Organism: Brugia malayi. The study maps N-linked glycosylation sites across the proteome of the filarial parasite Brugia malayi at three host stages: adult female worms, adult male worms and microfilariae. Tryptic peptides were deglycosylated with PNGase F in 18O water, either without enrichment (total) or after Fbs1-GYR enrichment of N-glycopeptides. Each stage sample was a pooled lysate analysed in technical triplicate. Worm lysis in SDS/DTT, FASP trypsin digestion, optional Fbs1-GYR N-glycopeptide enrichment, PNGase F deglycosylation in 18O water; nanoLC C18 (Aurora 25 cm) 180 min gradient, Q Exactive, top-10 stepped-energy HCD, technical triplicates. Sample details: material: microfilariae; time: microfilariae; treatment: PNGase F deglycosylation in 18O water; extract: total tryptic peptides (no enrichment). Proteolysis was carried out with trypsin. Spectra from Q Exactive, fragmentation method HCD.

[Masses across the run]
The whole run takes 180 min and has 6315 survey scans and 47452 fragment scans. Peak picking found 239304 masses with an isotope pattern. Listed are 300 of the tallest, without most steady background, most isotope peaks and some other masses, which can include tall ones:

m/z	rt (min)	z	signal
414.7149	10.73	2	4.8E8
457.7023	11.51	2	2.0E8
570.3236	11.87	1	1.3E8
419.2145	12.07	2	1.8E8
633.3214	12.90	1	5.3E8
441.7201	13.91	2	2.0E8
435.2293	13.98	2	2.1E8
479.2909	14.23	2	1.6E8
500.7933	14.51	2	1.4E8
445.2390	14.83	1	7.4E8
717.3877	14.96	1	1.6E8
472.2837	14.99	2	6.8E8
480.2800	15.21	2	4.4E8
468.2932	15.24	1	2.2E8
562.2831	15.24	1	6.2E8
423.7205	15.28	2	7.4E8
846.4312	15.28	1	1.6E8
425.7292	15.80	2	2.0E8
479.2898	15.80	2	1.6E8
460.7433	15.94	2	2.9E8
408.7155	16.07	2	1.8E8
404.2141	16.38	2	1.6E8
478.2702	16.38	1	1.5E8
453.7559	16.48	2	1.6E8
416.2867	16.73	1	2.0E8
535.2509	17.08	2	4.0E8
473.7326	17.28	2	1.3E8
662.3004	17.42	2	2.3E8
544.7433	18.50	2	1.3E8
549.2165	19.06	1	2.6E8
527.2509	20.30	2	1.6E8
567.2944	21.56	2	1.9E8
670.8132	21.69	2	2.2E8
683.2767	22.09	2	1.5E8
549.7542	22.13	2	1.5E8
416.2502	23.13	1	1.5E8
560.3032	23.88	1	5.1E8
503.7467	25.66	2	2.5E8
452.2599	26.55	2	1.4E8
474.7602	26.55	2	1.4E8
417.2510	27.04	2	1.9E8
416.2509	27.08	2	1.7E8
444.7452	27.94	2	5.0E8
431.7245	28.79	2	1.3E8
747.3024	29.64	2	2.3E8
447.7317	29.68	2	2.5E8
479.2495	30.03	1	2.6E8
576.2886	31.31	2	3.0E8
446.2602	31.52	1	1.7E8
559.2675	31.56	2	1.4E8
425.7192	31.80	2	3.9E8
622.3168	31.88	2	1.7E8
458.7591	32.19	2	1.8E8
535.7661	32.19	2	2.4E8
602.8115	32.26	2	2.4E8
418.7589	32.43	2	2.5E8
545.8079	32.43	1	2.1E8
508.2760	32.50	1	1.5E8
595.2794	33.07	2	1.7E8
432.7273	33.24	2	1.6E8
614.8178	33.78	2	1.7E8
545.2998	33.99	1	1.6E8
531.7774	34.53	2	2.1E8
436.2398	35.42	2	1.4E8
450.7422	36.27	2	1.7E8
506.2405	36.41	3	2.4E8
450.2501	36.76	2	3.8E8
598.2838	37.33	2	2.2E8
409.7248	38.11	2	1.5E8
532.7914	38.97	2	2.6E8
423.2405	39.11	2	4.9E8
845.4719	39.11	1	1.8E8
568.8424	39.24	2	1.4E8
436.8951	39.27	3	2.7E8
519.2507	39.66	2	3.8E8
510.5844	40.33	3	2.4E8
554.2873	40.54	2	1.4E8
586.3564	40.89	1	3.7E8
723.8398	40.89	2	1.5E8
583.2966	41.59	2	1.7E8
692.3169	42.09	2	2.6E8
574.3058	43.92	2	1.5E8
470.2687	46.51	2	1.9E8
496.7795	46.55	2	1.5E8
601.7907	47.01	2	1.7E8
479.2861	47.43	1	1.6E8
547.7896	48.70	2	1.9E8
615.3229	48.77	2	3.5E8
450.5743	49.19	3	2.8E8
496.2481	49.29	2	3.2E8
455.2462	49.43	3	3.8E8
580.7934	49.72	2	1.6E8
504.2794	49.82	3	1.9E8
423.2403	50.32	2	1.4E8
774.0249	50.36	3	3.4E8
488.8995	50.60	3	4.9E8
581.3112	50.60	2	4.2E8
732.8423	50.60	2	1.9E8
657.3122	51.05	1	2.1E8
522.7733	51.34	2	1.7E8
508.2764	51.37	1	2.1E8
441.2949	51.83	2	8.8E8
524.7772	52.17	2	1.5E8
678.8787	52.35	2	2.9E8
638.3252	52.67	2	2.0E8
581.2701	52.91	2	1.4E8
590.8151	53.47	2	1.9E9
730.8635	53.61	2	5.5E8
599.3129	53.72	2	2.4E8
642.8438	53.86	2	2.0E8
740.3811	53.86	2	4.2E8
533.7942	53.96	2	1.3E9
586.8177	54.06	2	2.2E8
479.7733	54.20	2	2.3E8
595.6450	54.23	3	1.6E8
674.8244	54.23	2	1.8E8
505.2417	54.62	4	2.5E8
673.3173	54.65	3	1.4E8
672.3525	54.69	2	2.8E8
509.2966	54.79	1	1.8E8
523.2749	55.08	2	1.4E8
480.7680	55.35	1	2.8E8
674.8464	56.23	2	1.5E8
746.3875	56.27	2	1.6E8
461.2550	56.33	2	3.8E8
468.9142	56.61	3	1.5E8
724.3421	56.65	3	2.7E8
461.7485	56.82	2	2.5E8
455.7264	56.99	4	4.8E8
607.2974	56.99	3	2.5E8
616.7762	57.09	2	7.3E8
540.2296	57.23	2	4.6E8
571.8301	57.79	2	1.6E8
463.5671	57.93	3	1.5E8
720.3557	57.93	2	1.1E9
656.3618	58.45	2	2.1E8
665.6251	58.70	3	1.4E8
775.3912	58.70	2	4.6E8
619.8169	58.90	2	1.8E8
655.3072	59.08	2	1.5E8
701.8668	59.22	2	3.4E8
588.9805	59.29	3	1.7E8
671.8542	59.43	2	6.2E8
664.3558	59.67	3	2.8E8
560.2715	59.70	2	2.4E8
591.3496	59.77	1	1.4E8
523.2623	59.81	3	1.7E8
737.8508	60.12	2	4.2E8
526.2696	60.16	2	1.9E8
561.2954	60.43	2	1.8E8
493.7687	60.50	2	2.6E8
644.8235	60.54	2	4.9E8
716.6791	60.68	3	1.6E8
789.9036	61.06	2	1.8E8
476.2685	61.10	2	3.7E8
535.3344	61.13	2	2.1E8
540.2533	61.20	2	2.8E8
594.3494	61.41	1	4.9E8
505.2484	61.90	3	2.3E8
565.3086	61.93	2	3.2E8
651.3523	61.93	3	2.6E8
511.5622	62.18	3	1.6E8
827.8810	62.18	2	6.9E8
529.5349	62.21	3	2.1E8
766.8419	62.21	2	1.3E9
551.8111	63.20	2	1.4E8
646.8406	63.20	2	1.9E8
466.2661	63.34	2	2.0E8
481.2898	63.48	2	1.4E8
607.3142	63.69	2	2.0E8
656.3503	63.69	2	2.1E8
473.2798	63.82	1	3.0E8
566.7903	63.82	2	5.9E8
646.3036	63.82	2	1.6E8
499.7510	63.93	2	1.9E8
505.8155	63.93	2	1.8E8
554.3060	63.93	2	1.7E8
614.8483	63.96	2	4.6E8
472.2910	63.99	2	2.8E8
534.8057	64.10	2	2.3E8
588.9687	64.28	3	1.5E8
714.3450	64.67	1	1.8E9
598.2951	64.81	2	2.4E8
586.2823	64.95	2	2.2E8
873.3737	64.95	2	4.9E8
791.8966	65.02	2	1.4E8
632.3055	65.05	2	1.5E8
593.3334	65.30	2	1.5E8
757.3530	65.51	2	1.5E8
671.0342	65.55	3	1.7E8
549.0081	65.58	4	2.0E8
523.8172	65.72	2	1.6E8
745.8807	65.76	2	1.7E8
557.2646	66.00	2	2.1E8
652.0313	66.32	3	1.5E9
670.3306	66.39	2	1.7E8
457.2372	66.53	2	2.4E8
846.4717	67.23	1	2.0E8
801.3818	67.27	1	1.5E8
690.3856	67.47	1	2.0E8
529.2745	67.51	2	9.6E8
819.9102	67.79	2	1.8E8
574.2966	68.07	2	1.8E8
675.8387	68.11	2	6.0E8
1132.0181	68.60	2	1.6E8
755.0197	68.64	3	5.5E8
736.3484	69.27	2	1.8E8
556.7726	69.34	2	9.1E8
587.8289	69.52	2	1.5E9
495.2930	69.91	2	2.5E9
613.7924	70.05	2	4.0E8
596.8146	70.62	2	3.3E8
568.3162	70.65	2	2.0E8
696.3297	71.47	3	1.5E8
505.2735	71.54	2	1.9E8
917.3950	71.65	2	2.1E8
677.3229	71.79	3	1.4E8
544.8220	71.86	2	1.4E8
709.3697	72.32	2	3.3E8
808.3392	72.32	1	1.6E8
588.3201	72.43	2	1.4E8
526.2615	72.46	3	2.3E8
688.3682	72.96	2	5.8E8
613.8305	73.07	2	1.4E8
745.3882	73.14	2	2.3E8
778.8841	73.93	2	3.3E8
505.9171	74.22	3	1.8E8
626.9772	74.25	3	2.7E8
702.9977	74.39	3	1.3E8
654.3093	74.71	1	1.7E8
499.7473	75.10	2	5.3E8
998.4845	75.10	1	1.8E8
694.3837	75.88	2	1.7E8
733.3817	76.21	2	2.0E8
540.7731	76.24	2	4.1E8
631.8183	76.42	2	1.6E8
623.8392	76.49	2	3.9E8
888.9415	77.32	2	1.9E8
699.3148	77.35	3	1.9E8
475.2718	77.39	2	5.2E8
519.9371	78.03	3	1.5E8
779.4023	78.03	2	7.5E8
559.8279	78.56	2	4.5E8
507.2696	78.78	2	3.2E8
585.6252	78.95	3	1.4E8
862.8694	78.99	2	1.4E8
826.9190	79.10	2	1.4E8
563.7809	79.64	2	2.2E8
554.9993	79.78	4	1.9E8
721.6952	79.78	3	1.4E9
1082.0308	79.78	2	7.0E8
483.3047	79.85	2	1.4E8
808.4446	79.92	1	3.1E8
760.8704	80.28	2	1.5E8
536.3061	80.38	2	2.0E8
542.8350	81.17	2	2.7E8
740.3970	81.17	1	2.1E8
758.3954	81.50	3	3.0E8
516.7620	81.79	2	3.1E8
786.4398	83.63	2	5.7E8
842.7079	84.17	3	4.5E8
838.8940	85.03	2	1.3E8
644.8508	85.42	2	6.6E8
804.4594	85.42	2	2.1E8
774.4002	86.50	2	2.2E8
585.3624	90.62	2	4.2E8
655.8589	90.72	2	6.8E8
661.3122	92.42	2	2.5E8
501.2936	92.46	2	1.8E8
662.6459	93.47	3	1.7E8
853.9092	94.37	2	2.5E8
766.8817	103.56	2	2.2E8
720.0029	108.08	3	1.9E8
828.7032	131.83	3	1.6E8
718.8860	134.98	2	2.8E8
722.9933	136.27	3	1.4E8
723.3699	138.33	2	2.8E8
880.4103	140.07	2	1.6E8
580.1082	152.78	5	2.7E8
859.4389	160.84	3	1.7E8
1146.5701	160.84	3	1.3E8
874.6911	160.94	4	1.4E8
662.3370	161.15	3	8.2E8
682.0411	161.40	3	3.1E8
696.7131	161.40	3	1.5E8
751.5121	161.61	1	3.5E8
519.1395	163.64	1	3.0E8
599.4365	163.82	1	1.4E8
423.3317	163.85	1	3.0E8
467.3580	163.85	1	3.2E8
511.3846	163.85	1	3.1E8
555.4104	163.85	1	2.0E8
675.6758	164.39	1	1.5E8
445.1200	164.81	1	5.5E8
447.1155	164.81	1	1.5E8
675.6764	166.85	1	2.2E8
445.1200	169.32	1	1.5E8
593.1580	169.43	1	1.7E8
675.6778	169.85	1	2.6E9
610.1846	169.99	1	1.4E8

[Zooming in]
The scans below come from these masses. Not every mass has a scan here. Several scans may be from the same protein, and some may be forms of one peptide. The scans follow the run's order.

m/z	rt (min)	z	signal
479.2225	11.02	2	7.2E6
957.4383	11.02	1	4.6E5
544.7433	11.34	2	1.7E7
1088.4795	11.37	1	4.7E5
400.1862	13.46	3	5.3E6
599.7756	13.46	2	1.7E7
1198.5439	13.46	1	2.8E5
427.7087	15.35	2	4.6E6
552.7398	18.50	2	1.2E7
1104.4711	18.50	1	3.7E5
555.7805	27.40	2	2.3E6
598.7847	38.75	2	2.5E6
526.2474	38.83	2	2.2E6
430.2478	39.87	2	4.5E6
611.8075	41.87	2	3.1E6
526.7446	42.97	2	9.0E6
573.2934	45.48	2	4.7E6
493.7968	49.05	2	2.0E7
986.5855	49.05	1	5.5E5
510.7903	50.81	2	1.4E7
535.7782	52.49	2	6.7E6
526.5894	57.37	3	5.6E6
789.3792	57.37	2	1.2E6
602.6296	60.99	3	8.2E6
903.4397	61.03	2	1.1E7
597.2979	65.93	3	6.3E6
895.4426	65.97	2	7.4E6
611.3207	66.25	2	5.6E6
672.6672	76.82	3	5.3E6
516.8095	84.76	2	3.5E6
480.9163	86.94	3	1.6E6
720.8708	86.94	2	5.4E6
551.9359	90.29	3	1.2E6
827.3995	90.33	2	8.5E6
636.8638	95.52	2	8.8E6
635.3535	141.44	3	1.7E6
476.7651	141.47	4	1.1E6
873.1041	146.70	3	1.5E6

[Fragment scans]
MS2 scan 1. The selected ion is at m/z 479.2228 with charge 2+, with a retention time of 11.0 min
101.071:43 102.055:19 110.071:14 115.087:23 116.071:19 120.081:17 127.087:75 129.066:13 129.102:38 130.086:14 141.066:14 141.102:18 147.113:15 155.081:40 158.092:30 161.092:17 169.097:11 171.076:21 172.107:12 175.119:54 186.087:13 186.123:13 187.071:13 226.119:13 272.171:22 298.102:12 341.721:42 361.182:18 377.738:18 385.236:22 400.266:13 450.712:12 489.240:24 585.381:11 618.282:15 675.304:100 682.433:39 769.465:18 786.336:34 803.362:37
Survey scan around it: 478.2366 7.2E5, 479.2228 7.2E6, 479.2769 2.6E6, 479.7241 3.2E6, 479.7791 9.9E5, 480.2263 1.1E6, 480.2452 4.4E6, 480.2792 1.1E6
Match: GPQGEQGER - 99%
Protein: Bm7758 (Bm7758, A0A1I9GC31)
Interpreted peaks: 175.119 -> y1, 361.182 -> y3, 489.240 -> y4, 618.282 -> y5, 675.304 -> y6, 803.362 -> y7, 450.712 -> y8^2, 155.081 -> b2, 158.092 -> y1-NH3, 786.336 -> y7-NH3, 127.087 -> a2, 186.087 -> int. QG, 187.071 -> int. GE, 226.119 -> int. PQ, 101.071 -> immonium Q, 102.055 -> immonium E

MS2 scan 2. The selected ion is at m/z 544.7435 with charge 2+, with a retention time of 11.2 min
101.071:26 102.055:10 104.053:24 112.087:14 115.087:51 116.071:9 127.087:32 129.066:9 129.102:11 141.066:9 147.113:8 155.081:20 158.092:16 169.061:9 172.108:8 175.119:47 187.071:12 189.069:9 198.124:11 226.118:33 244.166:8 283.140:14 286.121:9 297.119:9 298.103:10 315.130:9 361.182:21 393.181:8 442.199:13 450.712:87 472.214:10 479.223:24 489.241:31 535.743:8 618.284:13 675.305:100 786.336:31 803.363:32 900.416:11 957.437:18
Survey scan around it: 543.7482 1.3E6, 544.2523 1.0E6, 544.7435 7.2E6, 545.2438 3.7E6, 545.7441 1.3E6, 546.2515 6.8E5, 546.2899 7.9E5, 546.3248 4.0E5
Compared with scan 1, this peptide measures about 131.04 Da heavier. Shared peaks include scan 1's y1, y3, y4, y5, y6, y7 and y8^2. Shifted by that mass: scan 1's b2 to 286.121 (b3 here).
Match: MGPQGEQGER - 99%
Protein: Bm7758 (Bm7758, A0A1I9GC31)
Interpreted peaks: 175.119 -> y1, 361.182 -> y3, 489.241 -> y4, 618.284 -> y5, 675.305 -> y6, 803.363 -> y7, 900.416 -> y8, 450.712 -> y8^2, 957.437 -> y9, 479.223 -> y9^2, 189.069 -> b2, 286.121 -> b3, 158.092 -> y1-NH3, 472.214 -> y4-NH3, 786.336 -> y7-NH3, 393.181 -> y7-H2O^2, 442.199 -> y8-NH3^2, 127.087 -> int. GP-CO, 155.081 -> int. GP, 169.061 -> int. GE-H2O, 187.071 -> int. GE, 198.124 -> int. PQ-CO, 226.118 -> int. PQ, 283.140 -> int. GPQ, 297.119 -> int. QGE-H2O, 315.130 -> int. QGE, 101.071 -> immonium Q, 102.055 -> immonium E, 104.053 -> immonium M, 112.087 -> immonium R-NH3

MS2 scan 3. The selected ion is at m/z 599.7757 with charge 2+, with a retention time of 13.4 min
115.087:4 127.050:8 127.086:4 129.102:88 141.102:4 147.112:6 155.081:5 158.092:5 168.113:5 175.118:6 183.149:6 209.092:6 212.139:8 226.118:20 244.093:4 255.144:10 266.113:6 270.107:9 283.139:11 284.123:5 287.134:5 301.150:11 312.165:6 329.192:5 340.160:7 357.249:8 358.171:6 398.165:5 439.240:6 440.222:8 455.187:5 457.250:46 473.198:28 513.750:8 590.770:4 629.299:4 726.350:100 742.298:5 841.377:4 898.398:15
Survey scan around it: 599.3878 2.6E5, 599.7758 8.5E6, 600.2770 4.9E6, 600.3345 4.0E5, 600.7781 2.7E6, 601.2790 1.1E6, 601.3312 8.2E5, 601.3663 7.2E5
Match: GDKGDPGDQGPR - 99%
Protein: Bm7758 (Bm7758, A0A1I9GC31)
Interpreted peaks: 175.118 -> y1, 329.192 -> y3, 457.250 -> y4, 629.299 -> y6, 726.350 -> y7, 841.377 -> y8, 898.398 -> y9, 513.750 -> y10^2, 301.150 -> b3, 358.171 -> b4, 473.198 -> b5, 742.298 -> b8, 158.092 -> y1-NH3, 255.144 -> y2-NH3, 312.165 -> y3-NH3, 439.240 -> y4-H2O, 440.222 -> y4-NH3, 283.139 -> b3-H2O, 284.123 -> b3-NH3, 340.160 -> b4-H2O, 455.187 -> b5-H2O, 590.770 -> prec-H2O^2, 127.086 -> int. PG-CO, 155.081 -> int. PG, 244.093 -> int. DQ, 270.107 -> int. GDP, 398.165 -> int. PGDQ

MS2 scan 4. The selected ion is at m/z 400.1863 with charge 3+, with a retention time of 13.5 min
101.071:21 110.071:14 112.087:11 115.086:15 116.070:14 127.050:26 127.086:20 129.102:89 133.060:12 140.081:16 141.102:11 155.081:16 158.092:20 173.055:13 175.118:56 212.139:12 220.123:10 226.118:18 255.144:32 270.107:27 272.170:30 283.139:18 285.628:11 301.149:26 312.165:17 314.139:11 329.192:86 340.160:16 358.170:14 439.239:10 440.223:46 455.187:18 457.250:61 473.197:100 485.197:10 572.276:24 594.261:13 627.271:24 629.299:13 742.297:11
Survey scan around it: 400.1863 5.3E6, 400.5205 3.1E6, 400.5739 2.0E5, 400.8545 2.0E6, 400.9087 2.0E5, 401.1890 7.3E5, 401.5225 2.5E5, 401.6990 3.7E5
Same neutral mass as scan 3, at another charge and at about the same time. Shared peaks include that scan's b3, b4, b5, b8, y1, y3, y4 and y6.
Match: GDKGDPGDQGPR - 99%
Protein: Bm7758 (Bm7758, A0A1I9GC31)
Interpreted peaks: 175.118 -> y1, 272.170 -> y2, 329.192 -> y3, 457.250 -> y4, 572.276 -> y5, 629.299 -> y6, 173.055 -> b2, 301.149 -> b3, 358.170 -> b4, 473.197 -> b5, 285.628 -> b6^2, 627.271 -> b7, 314.139 -> b7^2, 742.297 -> b8, 158.092 -> y1-NH3, 255.144 -> y2-NH3, 312.165 -> y3-NH3, 439.239 -> y4-H2O, 440.223 -> y4-NH3, 283.139 -> b3-H2O, 340.160 -> b4-H2O, 455.187 -> b5-H2O, 127.086 -> int. PG-CO, 155.081 -> int. PG, 270.107 -> int. GDP, 101.071 -> immonium Q, 112.087 -> immonium R-NH3

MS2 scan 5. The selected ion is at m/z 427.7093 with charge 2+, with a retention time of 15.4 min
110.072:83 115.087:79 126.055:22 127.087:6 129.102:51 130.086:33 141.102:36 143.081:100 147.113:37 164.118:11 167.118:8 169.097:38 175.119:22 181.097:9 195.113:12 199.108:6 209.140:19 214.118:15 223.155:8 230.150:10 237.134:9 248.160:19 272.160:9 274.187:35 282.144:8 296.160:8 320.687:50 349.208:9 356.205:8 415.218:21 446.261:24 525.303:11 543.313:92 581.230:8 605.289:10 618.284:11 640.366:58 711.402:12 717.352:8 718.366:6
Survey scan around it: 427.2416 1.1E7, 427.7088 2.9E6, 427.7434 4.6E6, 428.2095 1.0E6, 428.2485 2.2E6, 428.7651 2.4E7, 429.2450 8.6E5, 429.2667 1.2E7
Match: HVNDDVR - 30%; HVDDNVR - 15%
The evidence is split between these peptides.
Protein: Translocating chain-associated membrane protein (Bma-tram-1, A0A0H5S4H8), if the peptide is right
Interpreted peaks (best match): 175.119 -> y1, 274.187 -> y2, 618.284 -> y5, 717.352 -> y6, 237.134 -> b2, 581.230 -> b5, 209.140 -> a2, 110.072 -> immonium H
Apparently also in the isolation window: AAAPPPTTK/2 at m/z 427.24, with 143.081 -> b2, 147.113 -> y1, 214.118 -> b3, 248.160 -> y2, 349.208 -> y3, 446.261 -> y4, 543.313 -> y5, 640.366 -> y6, 711.402 -> y7

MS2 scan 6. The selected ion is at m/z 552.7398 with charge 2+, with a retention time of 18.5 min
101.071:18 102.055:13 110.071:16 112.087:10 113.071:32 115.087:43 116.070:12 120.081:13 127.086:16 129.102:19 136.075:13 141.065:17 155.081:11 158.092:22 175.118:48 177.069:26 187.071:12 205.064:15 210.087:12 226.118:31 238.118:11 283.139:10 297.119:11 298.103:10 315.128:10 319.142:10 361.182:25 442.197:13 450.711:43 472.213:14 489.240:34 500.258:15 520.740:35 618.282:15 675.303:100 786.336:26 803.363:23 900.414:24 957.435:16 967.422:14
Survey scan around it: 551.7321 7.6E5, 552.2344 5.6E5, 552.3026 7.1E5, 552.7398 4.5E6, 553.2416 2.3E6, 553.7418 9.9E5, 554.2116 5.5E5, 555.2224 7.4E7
Against scan 2, this peptide measures about 15.99 Da heavier. Shared peaks include scan 2's y3, y4, y5, y6, y7, y8, y8^2 and y9. Moved by the same mass: scan 2's b2 to 205.064.
Match: M[Oxidation]GPQGEQGER - 99%
Protein: Bm7758 (Bm7758, A0A1I9GC31)
Interpreted peaks: 175.118 -> y1, 361.182 -> y3, 489.240 -> y4, 618.282 -> y5, 675.303 -> y6, 803.363 -> y7, 900.414 -> y8, 450.711 -> y8^2, 957.435 -> y9, 205.064 -> b2, 158.092 -> y1-NH3, 472.213 -> y4-NH3, 786.336 -> y7-NH3, 442.197 -> y8-NH3^2, 141.065 -> b2-CH4SO, 238.118 -> b3-CH4SO, 177.069 -> a2, 520.740 -> prec-CH4SO^2, 127.086 -> int. GP-CO, 155.081 -> int. GP, 187.071 -> int. GE, 226.118 -> int. PQ, 283.139 -> int. GPQ, 297.119 -> int. QGE-H2O, 315.128 -> int. QGE, 101.071 -> immonium Q, 102.055 -> immonium E, 112.087 -> immonium R-NH3

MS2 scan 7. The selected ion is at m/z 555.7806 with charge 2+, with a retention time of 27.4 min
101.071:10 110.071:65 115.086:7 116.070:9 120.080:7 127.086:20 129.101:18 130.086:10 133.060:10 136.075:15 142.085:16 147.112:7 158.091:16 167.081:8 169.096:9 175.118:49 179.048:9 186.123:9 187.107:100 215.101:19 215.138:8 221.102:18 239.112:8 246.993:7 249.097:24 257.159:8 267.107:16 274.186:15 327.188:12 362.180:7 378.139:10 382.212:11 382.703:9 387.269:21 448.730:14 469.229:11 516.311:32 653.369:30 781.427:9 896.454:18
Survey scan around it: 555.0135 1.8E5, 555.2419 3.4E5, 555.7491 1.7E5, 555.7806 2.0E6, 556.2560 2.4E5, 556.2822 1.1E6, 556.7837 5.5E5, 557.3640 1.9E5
Match: DVDQHEIVR - 99%
Protein: 40S ribosomal protein S19S, putative (bma-rps-19.2, A0A0K0J045)
Interpreted peaks: 175.118 -> y1, 274.186 -> y2, 387.269 -> y3, 516.311 -> y4, 653.369 -> y5, 327.188 -> y5^2, 781.427 -> y6, 896.454 -> y7, 448.730 -> y7^2, 215.101 -> b2, 158.091 -> y1-NH3, 257.159 -> y2-NH3, 382.212 -> y6-H2O^2, 382.703 -> y6-NH3^2, 187.107 -> a2, 239.112 -> int. HE-CO, 249.097 -> int. HE-H2O, 267.107 -> int. HE, 101.071 -> immonium Q, 110.071 -> immonium H

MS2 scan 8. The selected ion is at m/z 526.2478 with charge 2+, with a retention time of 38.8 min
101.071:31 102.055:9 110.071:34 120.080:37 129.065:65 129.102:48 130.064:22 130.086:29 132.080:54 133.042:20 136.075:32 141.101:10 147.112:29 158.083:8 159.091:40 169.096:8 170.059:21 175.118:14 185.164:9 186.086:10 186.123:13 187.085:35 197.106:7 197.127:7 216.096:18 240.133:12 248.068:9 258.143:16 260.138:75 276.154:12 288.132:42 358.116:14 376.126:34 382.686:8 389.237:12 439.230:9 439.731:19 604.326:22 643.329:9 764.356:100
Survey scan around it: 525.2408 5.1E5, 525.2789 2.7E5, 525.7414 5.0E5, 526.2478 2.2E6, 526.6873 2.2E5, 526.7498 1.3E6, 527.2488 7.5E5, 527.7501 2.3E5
Match: TWC[Carbamidomethyl]SQLEK - 99%
Protein: BMA-RPN-3 (bma-rpn-3, A0A0J9Y767)
Interpreted peaks: 147.112 -> y1, 276.154 -> y2, 389.237 -> y3, 604.326 -> y5, 764.356 -> y6, 288.132 -> b2, 129.102 -> y1-H2O, 130.086 -> y1-NH3, 258.143 -> y2-H2O, 260.138 -> a2, 358.116 -> int. C[Carbamidomethyl]SQ-H2O, 376.126 -> int. C[Carbamidomethyl]SQ, 101.071 -> immonium Q, 102.055 -> immonium E, 133.042 -> immonium C(cam), 159.091 -> immonium W

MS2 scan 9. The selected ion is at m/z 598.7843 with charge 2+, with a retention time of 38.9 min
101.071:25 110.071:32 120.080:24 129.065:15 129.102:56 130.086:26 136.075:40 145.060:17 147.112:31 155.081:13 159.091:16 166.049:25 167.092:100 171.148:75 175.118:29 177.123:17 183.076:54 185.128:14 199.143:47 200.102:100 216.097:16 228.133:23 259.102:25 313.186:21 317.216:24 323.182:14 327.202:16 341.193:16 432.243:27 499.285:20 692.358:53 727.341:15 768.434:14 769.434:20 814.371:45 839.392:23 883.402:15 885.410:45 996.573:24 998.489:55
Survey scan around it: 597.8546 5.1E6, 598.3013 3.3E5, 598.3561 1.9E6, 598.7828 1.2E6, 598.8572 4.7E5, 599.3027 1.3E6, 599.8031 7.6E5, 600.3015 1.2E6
Match: SGNVM[Oxidation]PYDGLK - 99%
Protein: Bm11074 (bma-col-165, A0A0K0IQJ1)
Interpreted peaks: 147.112 -> y1, 317.216 -> y3, 432.243 -> y4, 692.358 -> y6, 839.392 -> y7, 145.060 -> b2, 259.102 -> b3, 129.102 -> y1-H2O, 130.086 -> y1-NH3, 136.075 -> immonium Y

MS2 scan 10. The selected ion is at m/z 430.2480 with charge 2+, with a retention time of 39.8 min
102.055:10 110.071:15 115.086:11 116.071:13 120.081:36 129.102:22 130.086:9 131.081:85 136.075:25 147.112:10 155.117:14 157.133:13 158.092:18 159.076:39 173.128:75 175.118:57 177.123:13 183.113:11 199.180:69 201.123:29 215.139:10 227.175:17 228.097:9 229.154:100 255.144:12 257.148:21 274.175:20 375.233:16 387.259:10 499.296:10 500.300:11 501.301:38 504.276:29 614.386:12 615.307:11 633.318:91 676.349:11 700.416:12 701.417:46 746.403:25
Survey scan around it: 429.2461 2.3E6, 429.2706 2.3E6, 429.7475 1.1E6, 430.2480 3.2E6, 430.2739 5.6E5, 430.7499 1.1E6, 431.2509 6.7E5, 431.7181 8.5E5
Match: unidentified

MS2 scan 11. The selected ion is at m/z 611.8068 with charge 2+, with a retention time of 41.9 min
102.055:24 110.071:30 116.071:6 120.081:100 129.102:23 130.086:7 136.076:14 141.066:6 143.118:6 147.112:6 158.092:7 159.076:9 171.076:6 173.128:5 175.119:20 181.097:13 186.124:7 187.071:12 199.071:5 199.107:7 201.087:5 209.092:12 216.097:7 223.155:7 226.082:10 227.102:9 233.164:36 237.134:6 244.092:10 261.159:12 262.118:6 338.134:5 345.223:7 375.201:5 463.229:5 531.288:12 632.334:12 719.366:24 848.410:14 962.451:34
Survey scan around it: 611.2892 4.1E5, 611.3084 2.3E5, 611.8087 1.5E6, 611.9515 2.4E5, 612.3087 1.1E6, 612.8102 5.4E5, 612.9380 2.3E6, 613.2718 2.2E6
Match: LFNESTGEAVR - 99%
Protein: Bm6557 (bma-edc-4, A0A0H5S4G7)
Interpreted peaks: 175.119 -> y1, 345.223 -> y3, 531.288 -> y5, 632.334 -> y6, 719.366 -> y7, 848.410 -> y8, 962.451 -> y9, 261.159 -> b2, 375.201 -> b3, 158.092 -> y1-NH3, 233.164 -> a2, 141.066 -> int. TG-H2O, 159.076 -> int. TG, 187.071 -> int. GE, 201.087 -> int. EA, 216.097 -> int. NE-CO, 226.082 -> int. NE-H2O, 244.092 -> int. NE, 262.118 -> int. FN, 102.055 -> immonium E, 120.081 -> immonium F

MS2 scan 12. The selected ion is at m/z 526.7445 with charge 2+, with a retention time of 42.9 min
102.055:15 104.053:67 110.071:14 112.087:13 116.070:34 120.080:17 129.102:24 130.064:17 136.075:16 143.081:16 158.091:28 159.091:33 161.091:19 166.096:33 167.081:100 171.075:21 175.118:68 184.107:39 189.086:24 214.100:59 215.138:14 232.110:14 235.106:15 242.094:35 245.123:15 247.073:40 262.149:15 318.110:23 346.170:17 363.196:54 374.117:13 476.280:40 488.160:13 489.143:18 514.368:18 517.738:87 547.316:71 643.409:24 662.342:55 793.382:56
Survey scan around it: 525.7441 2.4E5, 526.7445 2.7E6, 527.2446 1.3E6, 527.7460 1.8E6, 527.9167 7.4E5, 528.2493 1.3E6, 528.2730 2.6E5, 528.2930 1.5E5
Match: QMMDAITSR - 99%
Protein: Bm4859 (Bm4859, A0A0H5S6W4)
Interpreted peaks: 175.118 -> y1, 262.149 -> y2, 363.196 -> y3, 476.280 -> y4, 547.316 -> y5, 662.342 -> y6, 793.382 -> y7, 158.091 -> y1-NH3, 245.123 -> y2-NH3, 346.170 -> y3-NH3, 242.094 -> b2-H2O, 374.117 -> b3-NH3, 488.160 -> b4-H2O, 489.143 -> b4-NH3, 232.110 -> a2, 517.738 -> prec-H2O^2, 161.091 -> int. TS-CO, 171.075 -> int. TS-H2O, 189.086 -> int. TS, 215.138 -> int. IT, 247.073 -> int. MD, 318.110 -> int. MDA, 104.053 -> immonium M, 112.087 -> immonium R-NH3

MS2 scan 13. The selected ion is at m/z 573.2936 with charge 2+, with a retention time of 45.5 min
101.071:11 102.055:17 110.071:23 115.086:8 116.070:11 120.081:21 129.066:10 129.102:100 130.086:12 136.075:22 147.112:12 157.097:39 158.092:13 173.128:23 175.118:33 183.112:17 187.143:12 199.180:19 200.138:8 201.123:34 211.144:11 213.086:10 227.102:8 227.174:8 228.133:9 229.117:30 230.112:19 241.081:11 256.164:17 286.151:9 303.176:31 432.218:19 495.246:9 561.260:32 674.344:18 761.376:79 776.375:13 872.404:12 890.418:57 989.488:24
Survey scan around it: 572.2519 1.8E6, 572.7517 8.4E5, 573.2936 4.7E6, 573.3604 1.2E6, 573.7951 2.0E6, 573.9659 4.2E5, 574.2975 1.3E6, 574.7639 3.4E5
Match: GVVESIEEQR - 99%
Protein: BMA-RPN-3 (bma-rpn-3, A0A0J9Y767)
Interpreted peaks: 175.118 -> y1, 303.176 -> y2, 432.218 -> y3, 561.260 -> y4, 674.344 -> y5, 761.376 -> y6, 890.418 -> y7, 989.488 -> y8, 495.246 -> y8^2, 157.097 -> b2, 256.164 -> b3, 158.092 -> y1-NH3, 286.151 -> y2-NH3, 872.404 -> y7-H2O, 129.102 -> a2, 173.128 -> int. SI-CO, 183.112 -> int. SI-H2O, 201.123 -> int. SI, 229.117 -> int. VE, 101.071 -> immonium Q, 102.055 -> immonium E

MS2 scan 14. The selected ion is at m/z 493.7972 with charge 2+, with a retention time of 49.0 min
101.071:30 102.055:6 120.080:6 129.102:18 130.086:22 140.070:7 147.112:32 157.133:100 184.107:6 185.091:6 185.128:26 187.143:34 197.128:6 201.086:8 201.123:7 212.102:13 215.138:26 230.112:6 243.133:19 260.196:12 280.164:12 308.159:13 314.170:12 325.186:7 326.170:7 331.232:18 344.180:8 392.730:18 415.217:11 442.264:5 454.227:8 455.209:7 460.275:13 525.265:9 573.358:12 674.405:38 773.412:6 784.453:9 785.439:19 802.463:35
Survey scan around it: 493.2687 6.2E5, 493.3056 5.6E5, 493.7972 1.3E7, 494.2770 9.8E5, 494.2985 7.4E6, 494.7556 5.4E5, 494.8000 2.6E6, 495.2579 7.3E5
Match: ALQTLEAIK - 99%
Protein: 40S ribosomal protein S19S, putative (bma-rps-19.2, A0A0K0J045)
Interpreted peaks: 147.112 -> y1, 260.196 -> y2, 331.232 -> y3, 460.275 -> y4, 573.358 -> y5, 674.405 -> y6, 802.463 -> y7, 185.128 -> b2, 129.102 -> y1-H2O, 130.086 -> y1-NH3, 442.264 -> y4-H2O, 784.453 -> y7-H2O, 785.439 -> y7-NH3, 392.730 -> y7-H2O^2, 157.133 -> a2, 187.143 -> int. TL-CO, 197.128 -> int. TL-H2O, 201.086 -> int. EA, 212.102 -> int. QT-H2O, 215.138 -> int. TL, 230.112 -> int. QT, 243.133 -> int. LE, 314.170 -> int. LEA, 326.170 -> int. TLE-H2O, 344.180 -> int. TLE, 415.217 -> int. TLEA, 101.071 -> immonium Q, 102.055 -> immonium E

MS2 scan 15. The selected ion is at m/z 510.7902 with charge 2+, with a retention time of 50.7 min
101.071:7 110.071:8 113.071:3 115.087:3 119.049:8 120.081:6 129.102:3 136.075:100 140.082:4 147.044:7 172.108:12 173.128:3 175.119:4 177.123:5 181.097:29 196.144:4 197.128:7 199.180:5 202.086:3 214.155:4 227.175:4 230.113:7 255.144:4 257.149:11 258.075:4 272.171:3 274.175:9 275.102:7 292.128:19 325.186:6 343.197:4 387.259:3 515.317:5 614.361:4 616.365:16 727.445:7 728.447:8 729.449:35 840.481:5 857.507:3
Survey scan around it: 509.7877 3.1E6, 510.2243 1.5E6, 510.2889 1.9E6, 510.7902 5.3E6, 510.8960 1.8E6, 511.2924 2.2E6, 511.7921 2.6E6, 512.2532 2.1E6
Match: YQLTQLPR selected as M+2 - 98%
Protein: Bm4859 (Bm4859, A0A0H5S6W4)
Interpreted peaks: 175.119 -> y1, 272.171 -> y2, 614.361 -> y5, 727.445 -> y6, 292.128 -> b2, 255.144 -> y2-NH3, 275.102 -> b2-NH3, 325.186 -> int. QLT-H2O, 343.197 -> int. QLT, 101.071 -> immonium Q, 136.075 -> immonium Y, 728.447 -> y6 iso1, 729.449 -> y6 iso2

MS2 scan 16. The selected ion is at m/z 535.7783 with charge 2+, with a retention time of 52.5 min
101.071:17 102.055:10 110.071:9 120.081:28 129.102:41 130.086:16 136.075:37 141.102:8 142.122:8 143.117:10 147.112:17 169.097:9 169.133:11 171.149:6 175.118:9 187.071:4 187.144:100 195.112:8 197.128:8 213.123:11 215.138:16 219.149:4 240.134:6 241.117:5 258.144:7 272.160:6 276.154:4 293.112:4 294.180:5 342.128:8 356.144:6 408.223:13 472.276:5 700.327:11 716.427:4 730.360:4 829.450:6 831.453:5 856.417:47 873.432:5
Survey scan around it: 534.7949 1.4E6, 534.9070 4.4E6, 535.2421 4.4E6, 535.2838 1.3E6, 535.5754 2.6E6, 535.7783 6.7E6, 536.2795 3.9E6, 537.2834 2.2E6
Match: TIGVYEGGFK - 99%
Protein: protein-histidine N-methyltransferase (Bm10832, A0A0K0IPP0)
Interpreted peaks: 147.112 -> y1, 294.180 -> y2, 408.223 -> y4, 700.327 -> y6, 856.417 -> y8, 215.138 -> b2, 272.160 -> b3, 129.102 -> y1-H2O, 130.086 -> y1-NH3, 197.128 -> b2-H2O, 187.144 -> a2, 187.071 -> int. EG, 293.112 -> int. YE, 102.055 -> immonium E, 120.081 -> immonium F, 136.075 -> immonium Y

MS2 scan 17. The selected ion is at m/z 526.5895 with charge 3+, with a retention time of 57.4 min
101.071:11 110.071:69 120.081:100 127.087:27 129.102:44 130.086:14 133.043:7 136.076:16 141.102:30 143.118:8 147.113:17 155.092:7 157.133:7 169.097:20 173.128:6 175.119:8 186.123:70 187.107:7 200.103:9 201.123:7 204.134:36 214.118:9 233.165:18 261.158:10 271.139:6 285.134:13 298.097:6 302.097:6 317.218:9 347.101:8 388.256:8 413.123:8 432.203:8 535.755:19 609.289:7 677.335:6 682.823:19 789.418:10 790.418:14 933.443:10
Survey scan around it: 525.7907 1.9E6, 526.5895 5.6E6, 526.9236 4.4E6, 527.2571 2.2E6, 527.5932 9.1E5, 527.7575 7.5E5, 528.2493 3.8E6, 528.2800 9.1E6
Match: NVFFHC[Carbamidomethyl]DAAQAIGK - 99%
Protein: cysteine desulfurase (Bm13868, A0A4E9FMK0)
Interpreted peaks: 147.113 -> y1, 204.134 -> y2, 317.218 -> y3, 388.256 -> y4, 933.443 -> y9, 535.755 -> y10^2, 609.289 -> y11^2, 682.823 -> y12^2, 214.118 -> b2, 129.102 -> y1-H2O, 130.086 -> y1-NH3, 187.107 -> y2-NH3, 186.123 -> a2, 200.103 -> int. AQ, 271.139 -> int. AAQ, 285.134 -> int. FH, 298.097 -> int. HC[Carbamidomethyl], 347.101 -> int. C[Carbamidomethyl]DA, 413.123 -> int. HC[Carbamidomethyl]D, 432.203 -> int. FFH, 101.071 -> immonium Q, 110.071 -> immonium H, 120.081 -> immonium F, 133.043 -> immonium C(cam)

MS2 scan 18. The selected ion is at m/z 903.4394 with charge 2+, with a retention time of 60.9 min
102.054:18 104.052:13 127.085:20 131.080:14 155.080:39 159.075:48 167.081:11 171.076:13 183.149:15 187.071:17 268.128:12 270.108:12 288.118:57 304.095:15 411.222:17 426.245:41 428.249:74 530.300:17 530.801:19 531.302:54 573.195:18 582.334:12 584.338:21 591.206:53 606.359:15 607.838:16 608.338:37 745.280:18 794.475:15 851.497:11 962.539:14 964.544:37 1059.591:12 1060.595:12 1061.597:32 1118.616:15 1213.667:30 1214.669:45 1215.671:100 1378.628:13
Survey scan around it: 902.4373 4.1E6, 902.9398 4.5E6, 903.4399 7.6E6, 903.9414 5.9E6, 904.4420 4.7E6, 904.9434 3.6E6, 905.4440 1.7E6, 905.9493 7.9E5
Match: TGEMGDPGPP[Oxidation]GPIGVPGPR selected as M+2 - 60%
Protein: Bm7758 (Bm7758, A0A1I9GC31), if the peptide is right
Interpreted peaks: 426.245 -> y4, 582.334 -> y6, 962.539 -> y10, 1059.591 -> y11, 530.300 -> y11^2, 1213.667 -> y13, 159.075 -> b2, 288.118 -> b3, 591.206 -> b6, 745.280 -> b8, 1378.628 -> b15, 270.108 -> b3-H2O, 573.195 -> b6-H2O, 131.080 -> a2, 268.128 -> int. GPP[Oxidation], 304.095 -> int. MGD, 102.054 -> immonium E, 104.052 -> immonium M, 530.801 -> y11^2 iso1, 531.302 -> y11^2 iso2, 1060.595 -> y11 iso1, 1061.597 -> y11 iso2, 1214.669 -> y13 iso1, 1215.671 -> y13 iso2

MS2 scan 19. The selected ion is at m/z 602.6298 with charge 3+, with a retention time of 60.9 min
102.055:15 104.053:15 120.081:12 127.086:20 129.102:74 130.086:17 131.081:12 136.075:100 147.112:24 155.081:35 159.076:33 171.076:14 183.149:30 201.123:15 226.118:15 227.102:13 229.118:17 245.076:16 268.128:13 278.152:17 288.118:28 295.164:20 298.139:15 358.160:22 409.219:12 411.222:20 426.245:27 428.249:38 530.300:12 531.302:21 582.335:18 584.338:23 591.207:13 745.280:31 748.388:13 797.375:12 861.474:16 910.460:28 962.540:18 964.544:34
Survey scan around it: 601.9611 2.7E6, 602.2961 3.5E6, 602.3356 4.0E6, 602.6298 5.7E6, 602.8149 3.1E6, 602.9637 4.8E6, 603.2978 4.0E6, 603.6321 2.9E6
Match: TGEMGDPGPP[Oxidation]GPIGVPGPR selected as M+2 - 70%
Protein: Bm7758 (Bm7758, A0A1I9GC31), if the peptide is right
Interpreted peaks: 426.245 -> y4, 582.335 -> y6, 962.540 -> y10, 530.300 -> y11^2, 159.076 -> b2, 288.118 -> b3, 591.207 -> b6, 745.280 -> b8, 409.219 -> y4-NH3, 131.081 -> a2, 268.128 -> int. GPP[Oxidation], 102.055 -> immonium E, 104.053 -> immonium M

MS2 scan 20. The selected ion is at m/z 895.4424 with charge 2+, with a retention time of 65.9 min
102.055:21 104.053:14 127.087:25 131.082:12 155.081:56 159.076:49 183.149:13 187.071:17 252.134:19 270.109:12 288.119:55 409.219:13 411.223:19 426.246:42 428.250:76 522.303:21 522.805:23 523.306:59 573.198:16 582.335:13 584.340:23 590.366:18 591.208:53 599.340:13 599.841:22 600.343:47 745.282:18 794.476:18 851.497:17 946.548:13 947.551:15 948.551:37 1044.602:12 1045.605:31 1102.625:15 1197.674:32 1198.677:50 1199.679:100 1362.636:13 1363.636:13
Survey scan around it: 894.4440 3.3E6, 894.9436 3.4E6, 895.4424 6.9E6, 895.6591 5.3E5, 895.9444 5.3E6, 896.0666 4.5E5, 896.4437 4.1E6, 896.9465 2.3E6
Match: TGEMGDPGPPGPIGVPGPR selected as M+2 - 90%
Protein: Bm7758 (Bm7758, A0A1I9GC31)
Interpreted peaks: 426.246 -> y4, 582.335 -> y6, 946.548 -> y10, 522.303 -> y11^2, 1197.674 -> y13, 599.340 -> y13^2, 159.076 -> b2, 288.119 -> b3, 591.208 -> b6, 745.282 -> b8, 1362.636 -> b15, 409.219 -> y4-NH3, 270.109 -> b3-H2O, 573.198 -> b6-H2O, 131.082 -> a2, 252.134 -> int. PGP, 102.055 -> immonium E, 104.053 -> immonium M, 522.805 -> y11^2 iso1, 523.306 -> y11^2 iso2, 599.841 -> y13^2 iso1, 600.343 -> y13^2 iso2, 947.551 -> y10 iso1, 948.551 -> y10 iso2, 1198.677 -> y13 iso1, 1199.679 -> y13 iso2, 1363.636 -> b15 iso1

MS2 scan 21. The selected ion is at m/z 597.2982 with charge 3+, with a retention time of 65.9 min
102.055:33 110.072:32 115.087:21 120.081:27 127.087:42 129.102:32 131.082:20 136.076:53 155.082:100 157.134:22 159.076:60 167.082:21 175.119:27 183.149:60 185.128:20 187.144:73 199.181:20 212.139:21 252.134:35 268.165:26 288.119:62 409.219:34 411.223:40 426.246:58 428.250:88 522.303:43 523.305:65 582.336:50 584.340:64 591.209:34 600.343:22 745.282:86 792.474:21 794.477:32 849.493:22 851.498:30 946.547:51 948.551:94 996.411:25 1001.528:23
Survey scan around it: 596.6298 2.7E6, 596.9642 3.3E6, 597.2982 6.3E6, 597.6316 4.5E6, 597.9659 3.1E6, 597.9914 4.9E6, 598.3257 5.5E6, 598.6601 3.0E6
Match: TGEMGDPGPPGPIGVPGPR selected as M+2 - 99%
Protein: Bm7758 (Bm7758, A0A1I9GC31)
Interpreted peaks: 175.119 -> y1, 426.246 -> y4, 582.336 -> y6, 792.474 -> y8, 849.493 -> y9, 946.547 -> y10, 522.303 -> y11^2, 159.076 -> b2, 288.119 -> b3, 591.209 -> b6, 745.282 -> b8, 996.411 -> b11, 409.219 -> y4-NH3, 131.082 -> a2, 252.134 -> int. PGP, 268.165 -> int. GPI, 102.055 -> immonium E

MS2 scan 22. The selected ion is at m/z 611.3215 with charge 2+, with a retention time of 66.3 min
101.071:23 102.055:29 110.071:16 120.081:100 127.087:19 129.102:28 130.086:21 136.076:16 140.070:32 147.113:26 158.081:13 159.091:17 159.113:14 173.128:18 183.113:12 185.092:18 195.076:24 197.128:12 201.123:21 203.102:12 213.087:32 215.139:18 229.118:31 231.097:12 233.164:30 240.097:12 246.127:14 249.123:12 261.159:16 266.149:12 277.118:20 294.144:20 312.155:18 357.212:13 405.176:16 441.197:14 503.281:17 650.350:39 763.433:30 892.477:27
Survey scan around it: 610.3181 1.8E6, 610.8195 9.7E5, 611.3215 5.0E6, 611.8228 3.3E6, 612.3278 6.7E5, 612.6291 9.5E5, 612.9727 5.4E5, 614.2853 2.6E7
Match: ETVELFEQVK - 99%
Protein: Protein tweety homolog (Bma-ttyh-1, A0A4E9EQL6)
Interpreted peaks: 147.113 -> y1, 503.281 -> y4, 650.350 -> y5, 763.433 -> y6, 892.477 -> y7, 231.097 -> b2, 129.102 -> y1-H2O, 130.086 -> y1-NH3, 357.212 -> y3-NH3, 213.087 -> b2-H2O, 312.155 -> b3-H2O, 441.197 -> b4-H2O, 102.055 -> a1, 203.102 -> a2, 173.128 -> int. TV-CO, 183.113 -> int. TV-H2O, 201.123 -> int. TV, 229.118 -> int. VE, 233.164 -> int. LF-CO, 249.123 -> int. FE-CO, 261.159 -> int. LF, 277.118 -> int. FE, 405.176 -> int. FEQ, 101.071 -> immonium Q, 120.081 -> immonium F

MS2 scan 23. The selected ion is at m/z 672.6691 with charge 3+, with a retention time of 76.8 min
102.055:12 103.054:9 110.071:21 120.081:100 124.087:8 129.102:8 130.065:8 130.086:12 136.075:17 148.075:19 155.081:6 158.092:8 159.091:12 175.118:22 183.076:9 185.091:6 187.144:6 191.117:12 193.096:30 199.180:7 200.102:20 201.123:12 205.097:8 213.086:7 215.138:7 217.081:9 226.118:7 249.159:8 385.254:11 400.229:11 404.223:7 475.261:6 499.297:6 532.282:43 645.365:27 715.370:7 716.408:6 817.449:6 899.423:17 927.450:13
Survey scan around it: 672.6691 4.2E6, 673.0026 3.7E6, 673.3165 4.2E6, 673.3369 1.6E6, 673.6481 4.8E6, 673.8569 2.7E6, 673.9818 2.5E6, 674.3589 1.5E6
Match: FGESAVTHFLPDSEVPQR - 90%
Protein: Bm1882 (Bma-ddi-1, A0A0I9N8L4)
Interpreted peaks: 175.118 -> y1, 400.229 -> y3, 499.297 -> y4, 715.370 -> y6, 927.450 -> y8, 205.097 -> b2, 158.092 -> y1-NH3, 102.055 -> immonium E, 110.071 -> immonium H, 120.081 -> immonium F

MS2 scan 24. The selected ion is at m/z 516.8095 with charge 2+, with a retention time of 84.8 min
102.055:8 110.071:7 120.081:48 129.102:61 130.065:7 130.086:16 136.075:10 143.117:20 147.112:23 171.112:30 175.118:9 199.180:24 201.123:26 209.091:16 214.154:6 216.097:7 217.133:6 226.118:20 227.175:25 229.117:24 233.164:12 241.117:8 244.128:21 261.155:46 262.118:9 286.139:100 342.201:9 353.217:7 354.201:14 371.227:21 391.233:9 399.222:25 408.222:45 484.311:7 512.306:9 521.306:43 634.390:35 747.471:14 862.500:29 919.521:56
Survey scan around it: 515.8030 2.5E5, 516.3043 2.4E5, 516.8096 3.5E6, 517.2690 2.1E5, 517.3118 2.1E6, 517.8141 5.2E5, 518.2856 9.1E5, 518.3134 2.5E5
Match: LGDLLLFNK - 99%
Protein: BMA-RPN-3 (bma-rpn-3, A0A0J9Y767)
Interpreted peaks: 147.112 -> y1, 261.155 -> y2, 408.222 -> y3, 521.306 -> y4, 634.390 -> y5, 747.471 -> y6, 862.500 -> y7, 919.521 -> y8, 171.112 -> b2, 286.139 -> b3, 399.222 -> b4, 512.306 -> b5, 129.102 -> y1-H2O, 130.086 -> y1-NH3, 244.128 -> y2-NH3, 143.117 -> a2, 371.227 -> a4, 484.311 -> a5, 199.180 -> int. LL-CO, 201.123 -> int. DL-CO, 227.175 -> int. LL, 229.117 -> int. DL, 262.118 -> int. FN, 342.201 -> int. DLL, 120.081 -> immonium F

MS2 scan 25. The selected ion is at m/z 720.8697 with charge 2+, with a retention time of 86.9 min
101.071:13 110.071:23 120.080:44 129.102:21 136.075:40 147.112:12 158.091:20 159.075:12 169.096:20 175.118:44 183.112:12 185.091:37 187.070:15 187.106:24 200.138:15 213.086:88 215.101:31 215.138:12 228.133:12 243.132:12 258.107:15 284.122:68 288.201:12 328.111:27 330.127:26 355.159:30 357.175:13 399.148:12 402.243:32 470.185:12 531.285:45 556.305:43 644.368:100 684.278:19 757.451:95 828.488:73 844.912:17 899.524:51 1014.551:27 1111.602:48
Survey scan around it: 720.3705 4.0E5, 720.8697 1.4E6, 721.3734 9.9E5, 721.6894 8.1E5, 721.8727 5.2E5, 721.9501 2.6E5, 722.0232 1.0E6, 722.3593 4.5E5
Match: VDDPDAAILENLR - 99%
Protein: BMA-RPN-3 (bma-rpn-3, A0A0J9Y767)
Interpreted peaks: 175.118 -> y1, 288.201 -> y2, 402.243 -> y3, 531.285 -> y4, 644.368 -> y5, 757.451 -> y6, 828.488 -> y7, 899.524 -> y8, 1014.551 -> y9, 1111.602 -> y10, 556.305 -> y10^2, 215.101 -> b2, 330.127 -> b3, 684.278 -> b7, 158.091 -> y1-NH3, 187.106 -> a2, 159.075 -> int. DA-CO, 185.091 -> int. DP-CO, 187.070 -> int. DA, 200.138 -> int. NL-CO, 213.086 -> int. DP, 215.138 -> int. LE-CO, 228.133 -> int. NL, 243.132 -> int. LE, 258.107 -> int. DAA, 284.122 -> int. PDA, 328.111 -> int. DDP, 355.159 -> int. PDAA, 357.175 -> int. LEN, 399.148 -> int. DPDA

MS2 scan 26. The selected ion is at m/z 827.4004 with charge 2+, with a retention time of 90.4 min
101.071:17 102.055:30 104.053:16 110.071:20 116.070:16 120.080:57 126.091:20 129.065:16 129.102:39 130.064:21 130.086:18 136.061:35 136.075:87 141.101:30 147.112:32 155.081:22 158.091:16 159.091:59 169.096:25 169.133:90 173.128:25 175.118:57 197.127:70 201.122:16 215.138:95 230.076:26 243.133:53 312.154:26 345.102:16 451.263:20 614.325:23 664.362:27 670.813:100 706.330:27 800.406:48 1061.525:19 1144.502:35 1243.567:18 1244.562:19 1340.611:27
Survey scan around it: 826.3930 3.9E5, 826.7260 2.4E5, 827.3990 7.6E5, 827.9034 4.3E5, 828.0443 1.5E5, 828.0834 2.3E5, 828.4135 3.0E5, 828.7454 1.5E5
Match: ELAPVDNDWYYIR - 99%
Protein: 40S ribosomal protein S19S, putative (bma-rps-19.2, A0A0K0J045)
Interpreted peaks: 175.118 -> y1, 451.263 -> y3, 614.325 -> y4, 800.406 -> y5, 1144.502 -> y8, 1243.567 -> y9, 1340.611 -> y10, 670.813 -> y10^2, 706.330 -> y11^2, 243.133 -> b2, 158.091 -> y1-NH3, 102.055 -> a1, 215.138 -> a2, 141.101 -> int. AP-CO, 169.096 -> int. AP, 169.133 -> int. PV-CO, 197.127 -> int. PV, 230.076 -> int. DN, 312.154 -> int. PVD, 345.102 -> int. DND, 136.075 -> immonium Y, 159.091 -> immonium W, 1244.562 -> y9 iso1

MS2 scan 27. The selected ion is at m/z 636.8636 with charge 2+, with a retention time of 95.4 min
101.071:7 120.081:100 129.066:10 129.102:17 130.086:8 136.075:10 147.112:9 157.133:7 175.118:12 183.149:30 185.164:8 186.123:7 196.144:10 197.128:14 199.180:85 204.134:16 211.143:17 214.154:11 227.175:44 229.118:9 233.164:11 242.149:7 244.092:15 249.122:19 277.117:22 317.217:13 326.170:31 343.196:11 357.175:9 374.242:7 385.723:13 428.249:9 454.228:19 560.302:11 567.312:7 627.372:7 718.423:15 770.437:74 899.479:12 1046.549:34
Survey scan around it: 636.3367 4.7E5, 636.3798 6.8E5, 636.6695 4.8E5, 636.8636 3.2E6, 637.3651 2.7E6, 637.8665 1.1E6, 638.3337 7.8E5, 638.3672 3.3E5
Match: LLFEPLDQLGK - 99%
Protein: Bm6557 (bma-edc-4, A0A0H5S4G7)
Interpreted peaks: 147.112 -> y1, 204.134 -> y2, 317.217 -> y3, 560.302 -> y5, 770.437 -> y7, 385.723 -> y7^2, 899.479 -> y8, 1046.549 -> y9, 227.175 -> b2, 374.242 -> b3, 129.102 -> y1-H2O, 130.086 -> y1-NH3, 186.123 -> y2-H2O, 428.249 -> y4-NH3, 199.180 -> a2, 183.149 -> int. PL-CO, 211.143 -> int. PL, 214.154 -> int. QL-CO, 229.118 -> int. LD, 242.149 -> int. QL, 244.092 -> int. DQ, 249.122 -> int. FE-CO, 277.117 -> int. FE, 326.170 -> int. PLD, 357.175 -> int. LDQ, 454.228 -> int. PLDQ, 567.312 -> int. PLDQL, 101.071 -> immonium Q, 120.081 -> immonium F

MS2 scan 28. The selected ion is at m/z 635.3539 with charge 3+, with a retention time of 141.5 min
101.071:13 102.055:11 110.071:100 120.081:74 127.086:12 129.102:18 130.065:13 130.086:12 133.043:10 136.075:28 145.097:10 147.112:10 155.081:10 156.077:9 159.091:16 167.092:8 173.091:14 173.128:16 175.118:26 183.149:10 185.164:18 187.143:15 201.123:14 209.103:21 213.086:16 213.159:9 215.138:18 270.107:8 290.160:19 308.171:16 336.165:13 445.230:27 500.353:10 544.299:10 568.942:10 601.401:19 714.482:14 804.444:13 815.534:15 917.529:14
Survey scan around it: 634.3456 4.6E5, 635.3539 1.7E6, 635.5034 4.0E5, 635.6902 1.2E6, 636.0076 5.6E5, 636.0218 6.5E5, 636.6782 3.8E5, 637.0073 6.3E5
Match: HAVHVFGPDETLTLIVR - 99%
Protein: BMA-RPN-3 (bma-rpn-3, A0A0J9Y767)
Interpreted peaks: 175.118 -> y1, 500.353 -> y4, 601.401 -> y5, 714.482 -> y6, 815.534 -> y7, 209.103 -> b2, 308.171 -> b3, 445.230 -> b4, 544.299 -> b5, 290.160 -> b3-H2O, 127.086 -> int. GP-CO, 155.081 -> int. GP, 185.164 -> int. IV-CO, 187.143 -> int. TL-CO, 213.086 -> int. PD, 213.159 -> int. IV, 215.138 -> int. TL, 270.107 -> int. GPD, 102.055 -> immonium E, 110.071 -> immonium H, 120.081 -> immonium F

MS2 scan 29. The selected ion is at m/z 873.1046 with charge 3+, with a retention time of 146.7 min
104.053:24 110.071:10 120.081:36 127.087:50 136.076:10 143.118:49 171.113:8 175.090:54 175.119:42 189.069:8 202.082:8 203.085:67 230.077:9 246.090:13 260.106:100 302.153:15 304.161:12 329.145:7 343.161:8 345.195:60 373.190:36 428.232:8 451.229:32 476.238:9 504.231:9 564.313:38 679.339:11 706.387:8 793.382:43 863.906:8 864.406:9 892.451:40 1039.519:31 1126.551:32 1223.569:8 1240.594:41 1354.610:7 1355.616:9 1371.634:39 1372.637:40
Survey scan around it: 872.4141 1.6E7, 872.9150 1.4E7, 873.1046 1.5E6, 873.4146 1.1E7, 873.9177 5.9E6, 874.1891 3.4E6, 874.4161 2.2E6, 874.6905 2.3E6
Match: HIQDLVFLDNITASDTPEQFWK - 45%
Protein: Bm6557 (bma-edc-4, A0A0H5S4G7), if the peptide is right
Interpreted peaks: 304.161 -> b5^2, 706.387 -> b6, 892.451 -> b16^2, 110.071 -> immonium H, 120.081 -> immonium F

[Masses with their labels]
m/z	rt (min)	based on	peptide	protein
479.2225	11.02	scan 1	GPQGEQGER	Bm7758 (A0A1I9GC31)
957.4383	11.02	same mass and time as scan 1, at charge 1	GPQGEQGER	Bm7758 (A0A1I9GC31)
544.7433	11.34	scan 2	MGPQGEQGER	Bm7758 (A0A1I9GC31)
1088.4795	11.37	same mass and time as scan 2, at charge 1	MGPQGEQGER	Bm7758 (A0A1I9GC31)
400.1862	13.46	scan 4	GDKGDPGDQGPR	Bm7758 (A0A1I9GC31)
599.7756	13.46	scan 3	GDKGDPGDQGPR	Bm7758 (A0A1I9GC31)
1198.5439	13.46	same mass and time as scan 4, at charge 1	GDKGDPGDQGPR	Bm7758 (A0A1I9GC31)
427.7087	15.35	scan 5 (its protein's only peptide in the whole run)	HVNDDVR (only a guess)	Bma-tram-1, if the peptide is right (rests on one peptide)
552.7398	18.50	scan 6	M[Oxidation]GPQGEQGER	Bm7758 (A0A1I9GC31)
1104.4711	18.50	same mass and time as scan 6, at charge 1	M[Oxidation]GPQGEQGER	Bm7758 (A0A1I9GC31)
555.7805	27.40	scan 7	DVDQHEIVR	bma-rps-19.2
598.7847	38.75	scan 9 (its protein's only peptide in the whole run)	SGNVM[Oxidation]PYDGLK	bma-col-165 (rests on one peptide)
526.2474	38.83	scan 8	TWC[Carbamidomethyl]SQLEK	bma-rpn-3
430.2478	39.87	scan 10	unknown	-
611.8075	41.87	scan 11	LFNESTGEAVR	bma-edc-4
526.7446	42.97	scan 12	QMMDAITSR	Bm4859 (A0A0H5S6W4)
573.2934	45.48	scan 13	GVVESIEEQR	bma-rpn-3
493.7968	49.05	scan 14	ALQTLEAIK	bma-rps-19.2
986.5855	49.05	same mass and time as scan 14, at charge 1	ALQTLEAIK	bma-rps-19.2
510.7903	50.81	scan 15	YQLTQLPR selected as M+2	Bm4859 (A0A0H5S6W4)
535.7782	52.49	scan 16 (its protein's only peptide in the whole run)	TIGVYEGGFK	protein-histidine N-methyltransferase (A0A0K0IPP0) (rests on one peptide)
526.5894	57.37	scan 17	NVFFHC[Carbamidomethyl]DAAQAIGK	cysteine desulfurase (A0A4E9FMK0)
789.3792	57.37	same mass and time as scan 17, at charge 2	NVFFHC[Carbamidomethyl]DAAQAIGK	cysteine desulfurase (A0A4E9FMK0)
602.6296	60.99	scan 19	TGEMGDPGPP[Oxidation]GPIGVPGPR selected as M+2 (uncertain)	Bm7758 (A0A1I9GC31), if the peptide is right
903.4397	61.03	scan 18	TGEMGDPGPP[Oxidation]GPIGVPGPR selected as M+2 (uncertain)	Bm7758 (A0A1I9GC31), if the peptide is right
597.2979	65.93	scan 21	TGEMGDPGPPGPIGVPGPR selected as M+2	Bm7758 (A0A1I9GC31)
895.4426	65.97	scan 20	TGEMGDPGPPGPIGVPGPR selected as M+2	Bm7758 (A0A1I9GC31)
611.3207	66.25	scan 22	ETVELFEQVK	Bma-ttyh-1
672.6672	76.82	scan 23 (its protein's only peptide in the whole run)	FGESAVTHFLPDSEVPQR	Bma-ddi-1 (rests on one peptide)
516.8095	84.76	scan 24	LGDLLLFNK	bma-rpn-3
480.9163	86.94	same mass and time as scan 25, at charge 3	VDDPDAAILENLR	bma-rpn-3
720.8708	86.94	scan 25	VDDPDAAILENLR	bma-rpn-3
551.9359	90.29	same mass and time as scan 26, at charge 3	ELAPVDNDWYYIR	bma-rps-19.2
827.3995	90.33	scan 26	ELAPVDNDWYYIR	bma-rps-19.2
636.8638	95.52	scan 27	LLFEPLDQLGK	bma-edc-4
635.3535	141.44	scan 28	HAVHVFGPDETLTLIVR	bma-rpn-3
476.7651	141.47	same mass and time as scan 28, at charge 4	HAVHVFGPDETLTLIVR	bma-rpn-3
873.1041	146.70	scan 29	HIQDLVFLDNITASDTPEQFWK (only a guess)	bma-edc-4, if the peptide is right

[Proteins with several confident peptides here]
- Scans 1, 2, 3, 4, 6, 20 and 21: 4 peptides of Bm7758 (Bm7758, A0A1I9GC31). These scans cover residues 61-72, 75-93 and 96-105 of its 117 residues. Scans 18 and 19 may belong here too.
- Scans 7, 14 and 26: 3 peptides of 40S ribosomal protein S19S, putative (bma-rps-19.2, A0A0K0J045). These scans cover residues 9-17, 45-57 and 104-112 of its 150 residues.
- Scans 8, 13, 24, 25 and 28: 5 peptides of BMA-RPN-3 (bma-rpn-3, A0A0J9Y767). These scans cover residues 35-55, 350-358, 363-379 and 490-499 of its 520 residues.
- Scans 11 and 27: 2 peptides of Bm6557 (bma-edc-4, A0A0H5S4G7). These scans cover residues 93-103 and 334-344 of its 803 residues. Scan 29 may belong here too.
- Scans 12 and 15: 2 peptides of Bm4859 (Bm4859, A0A0H5S6W4). These scans cover residues 21-28 and 58-66 of its 133 residues.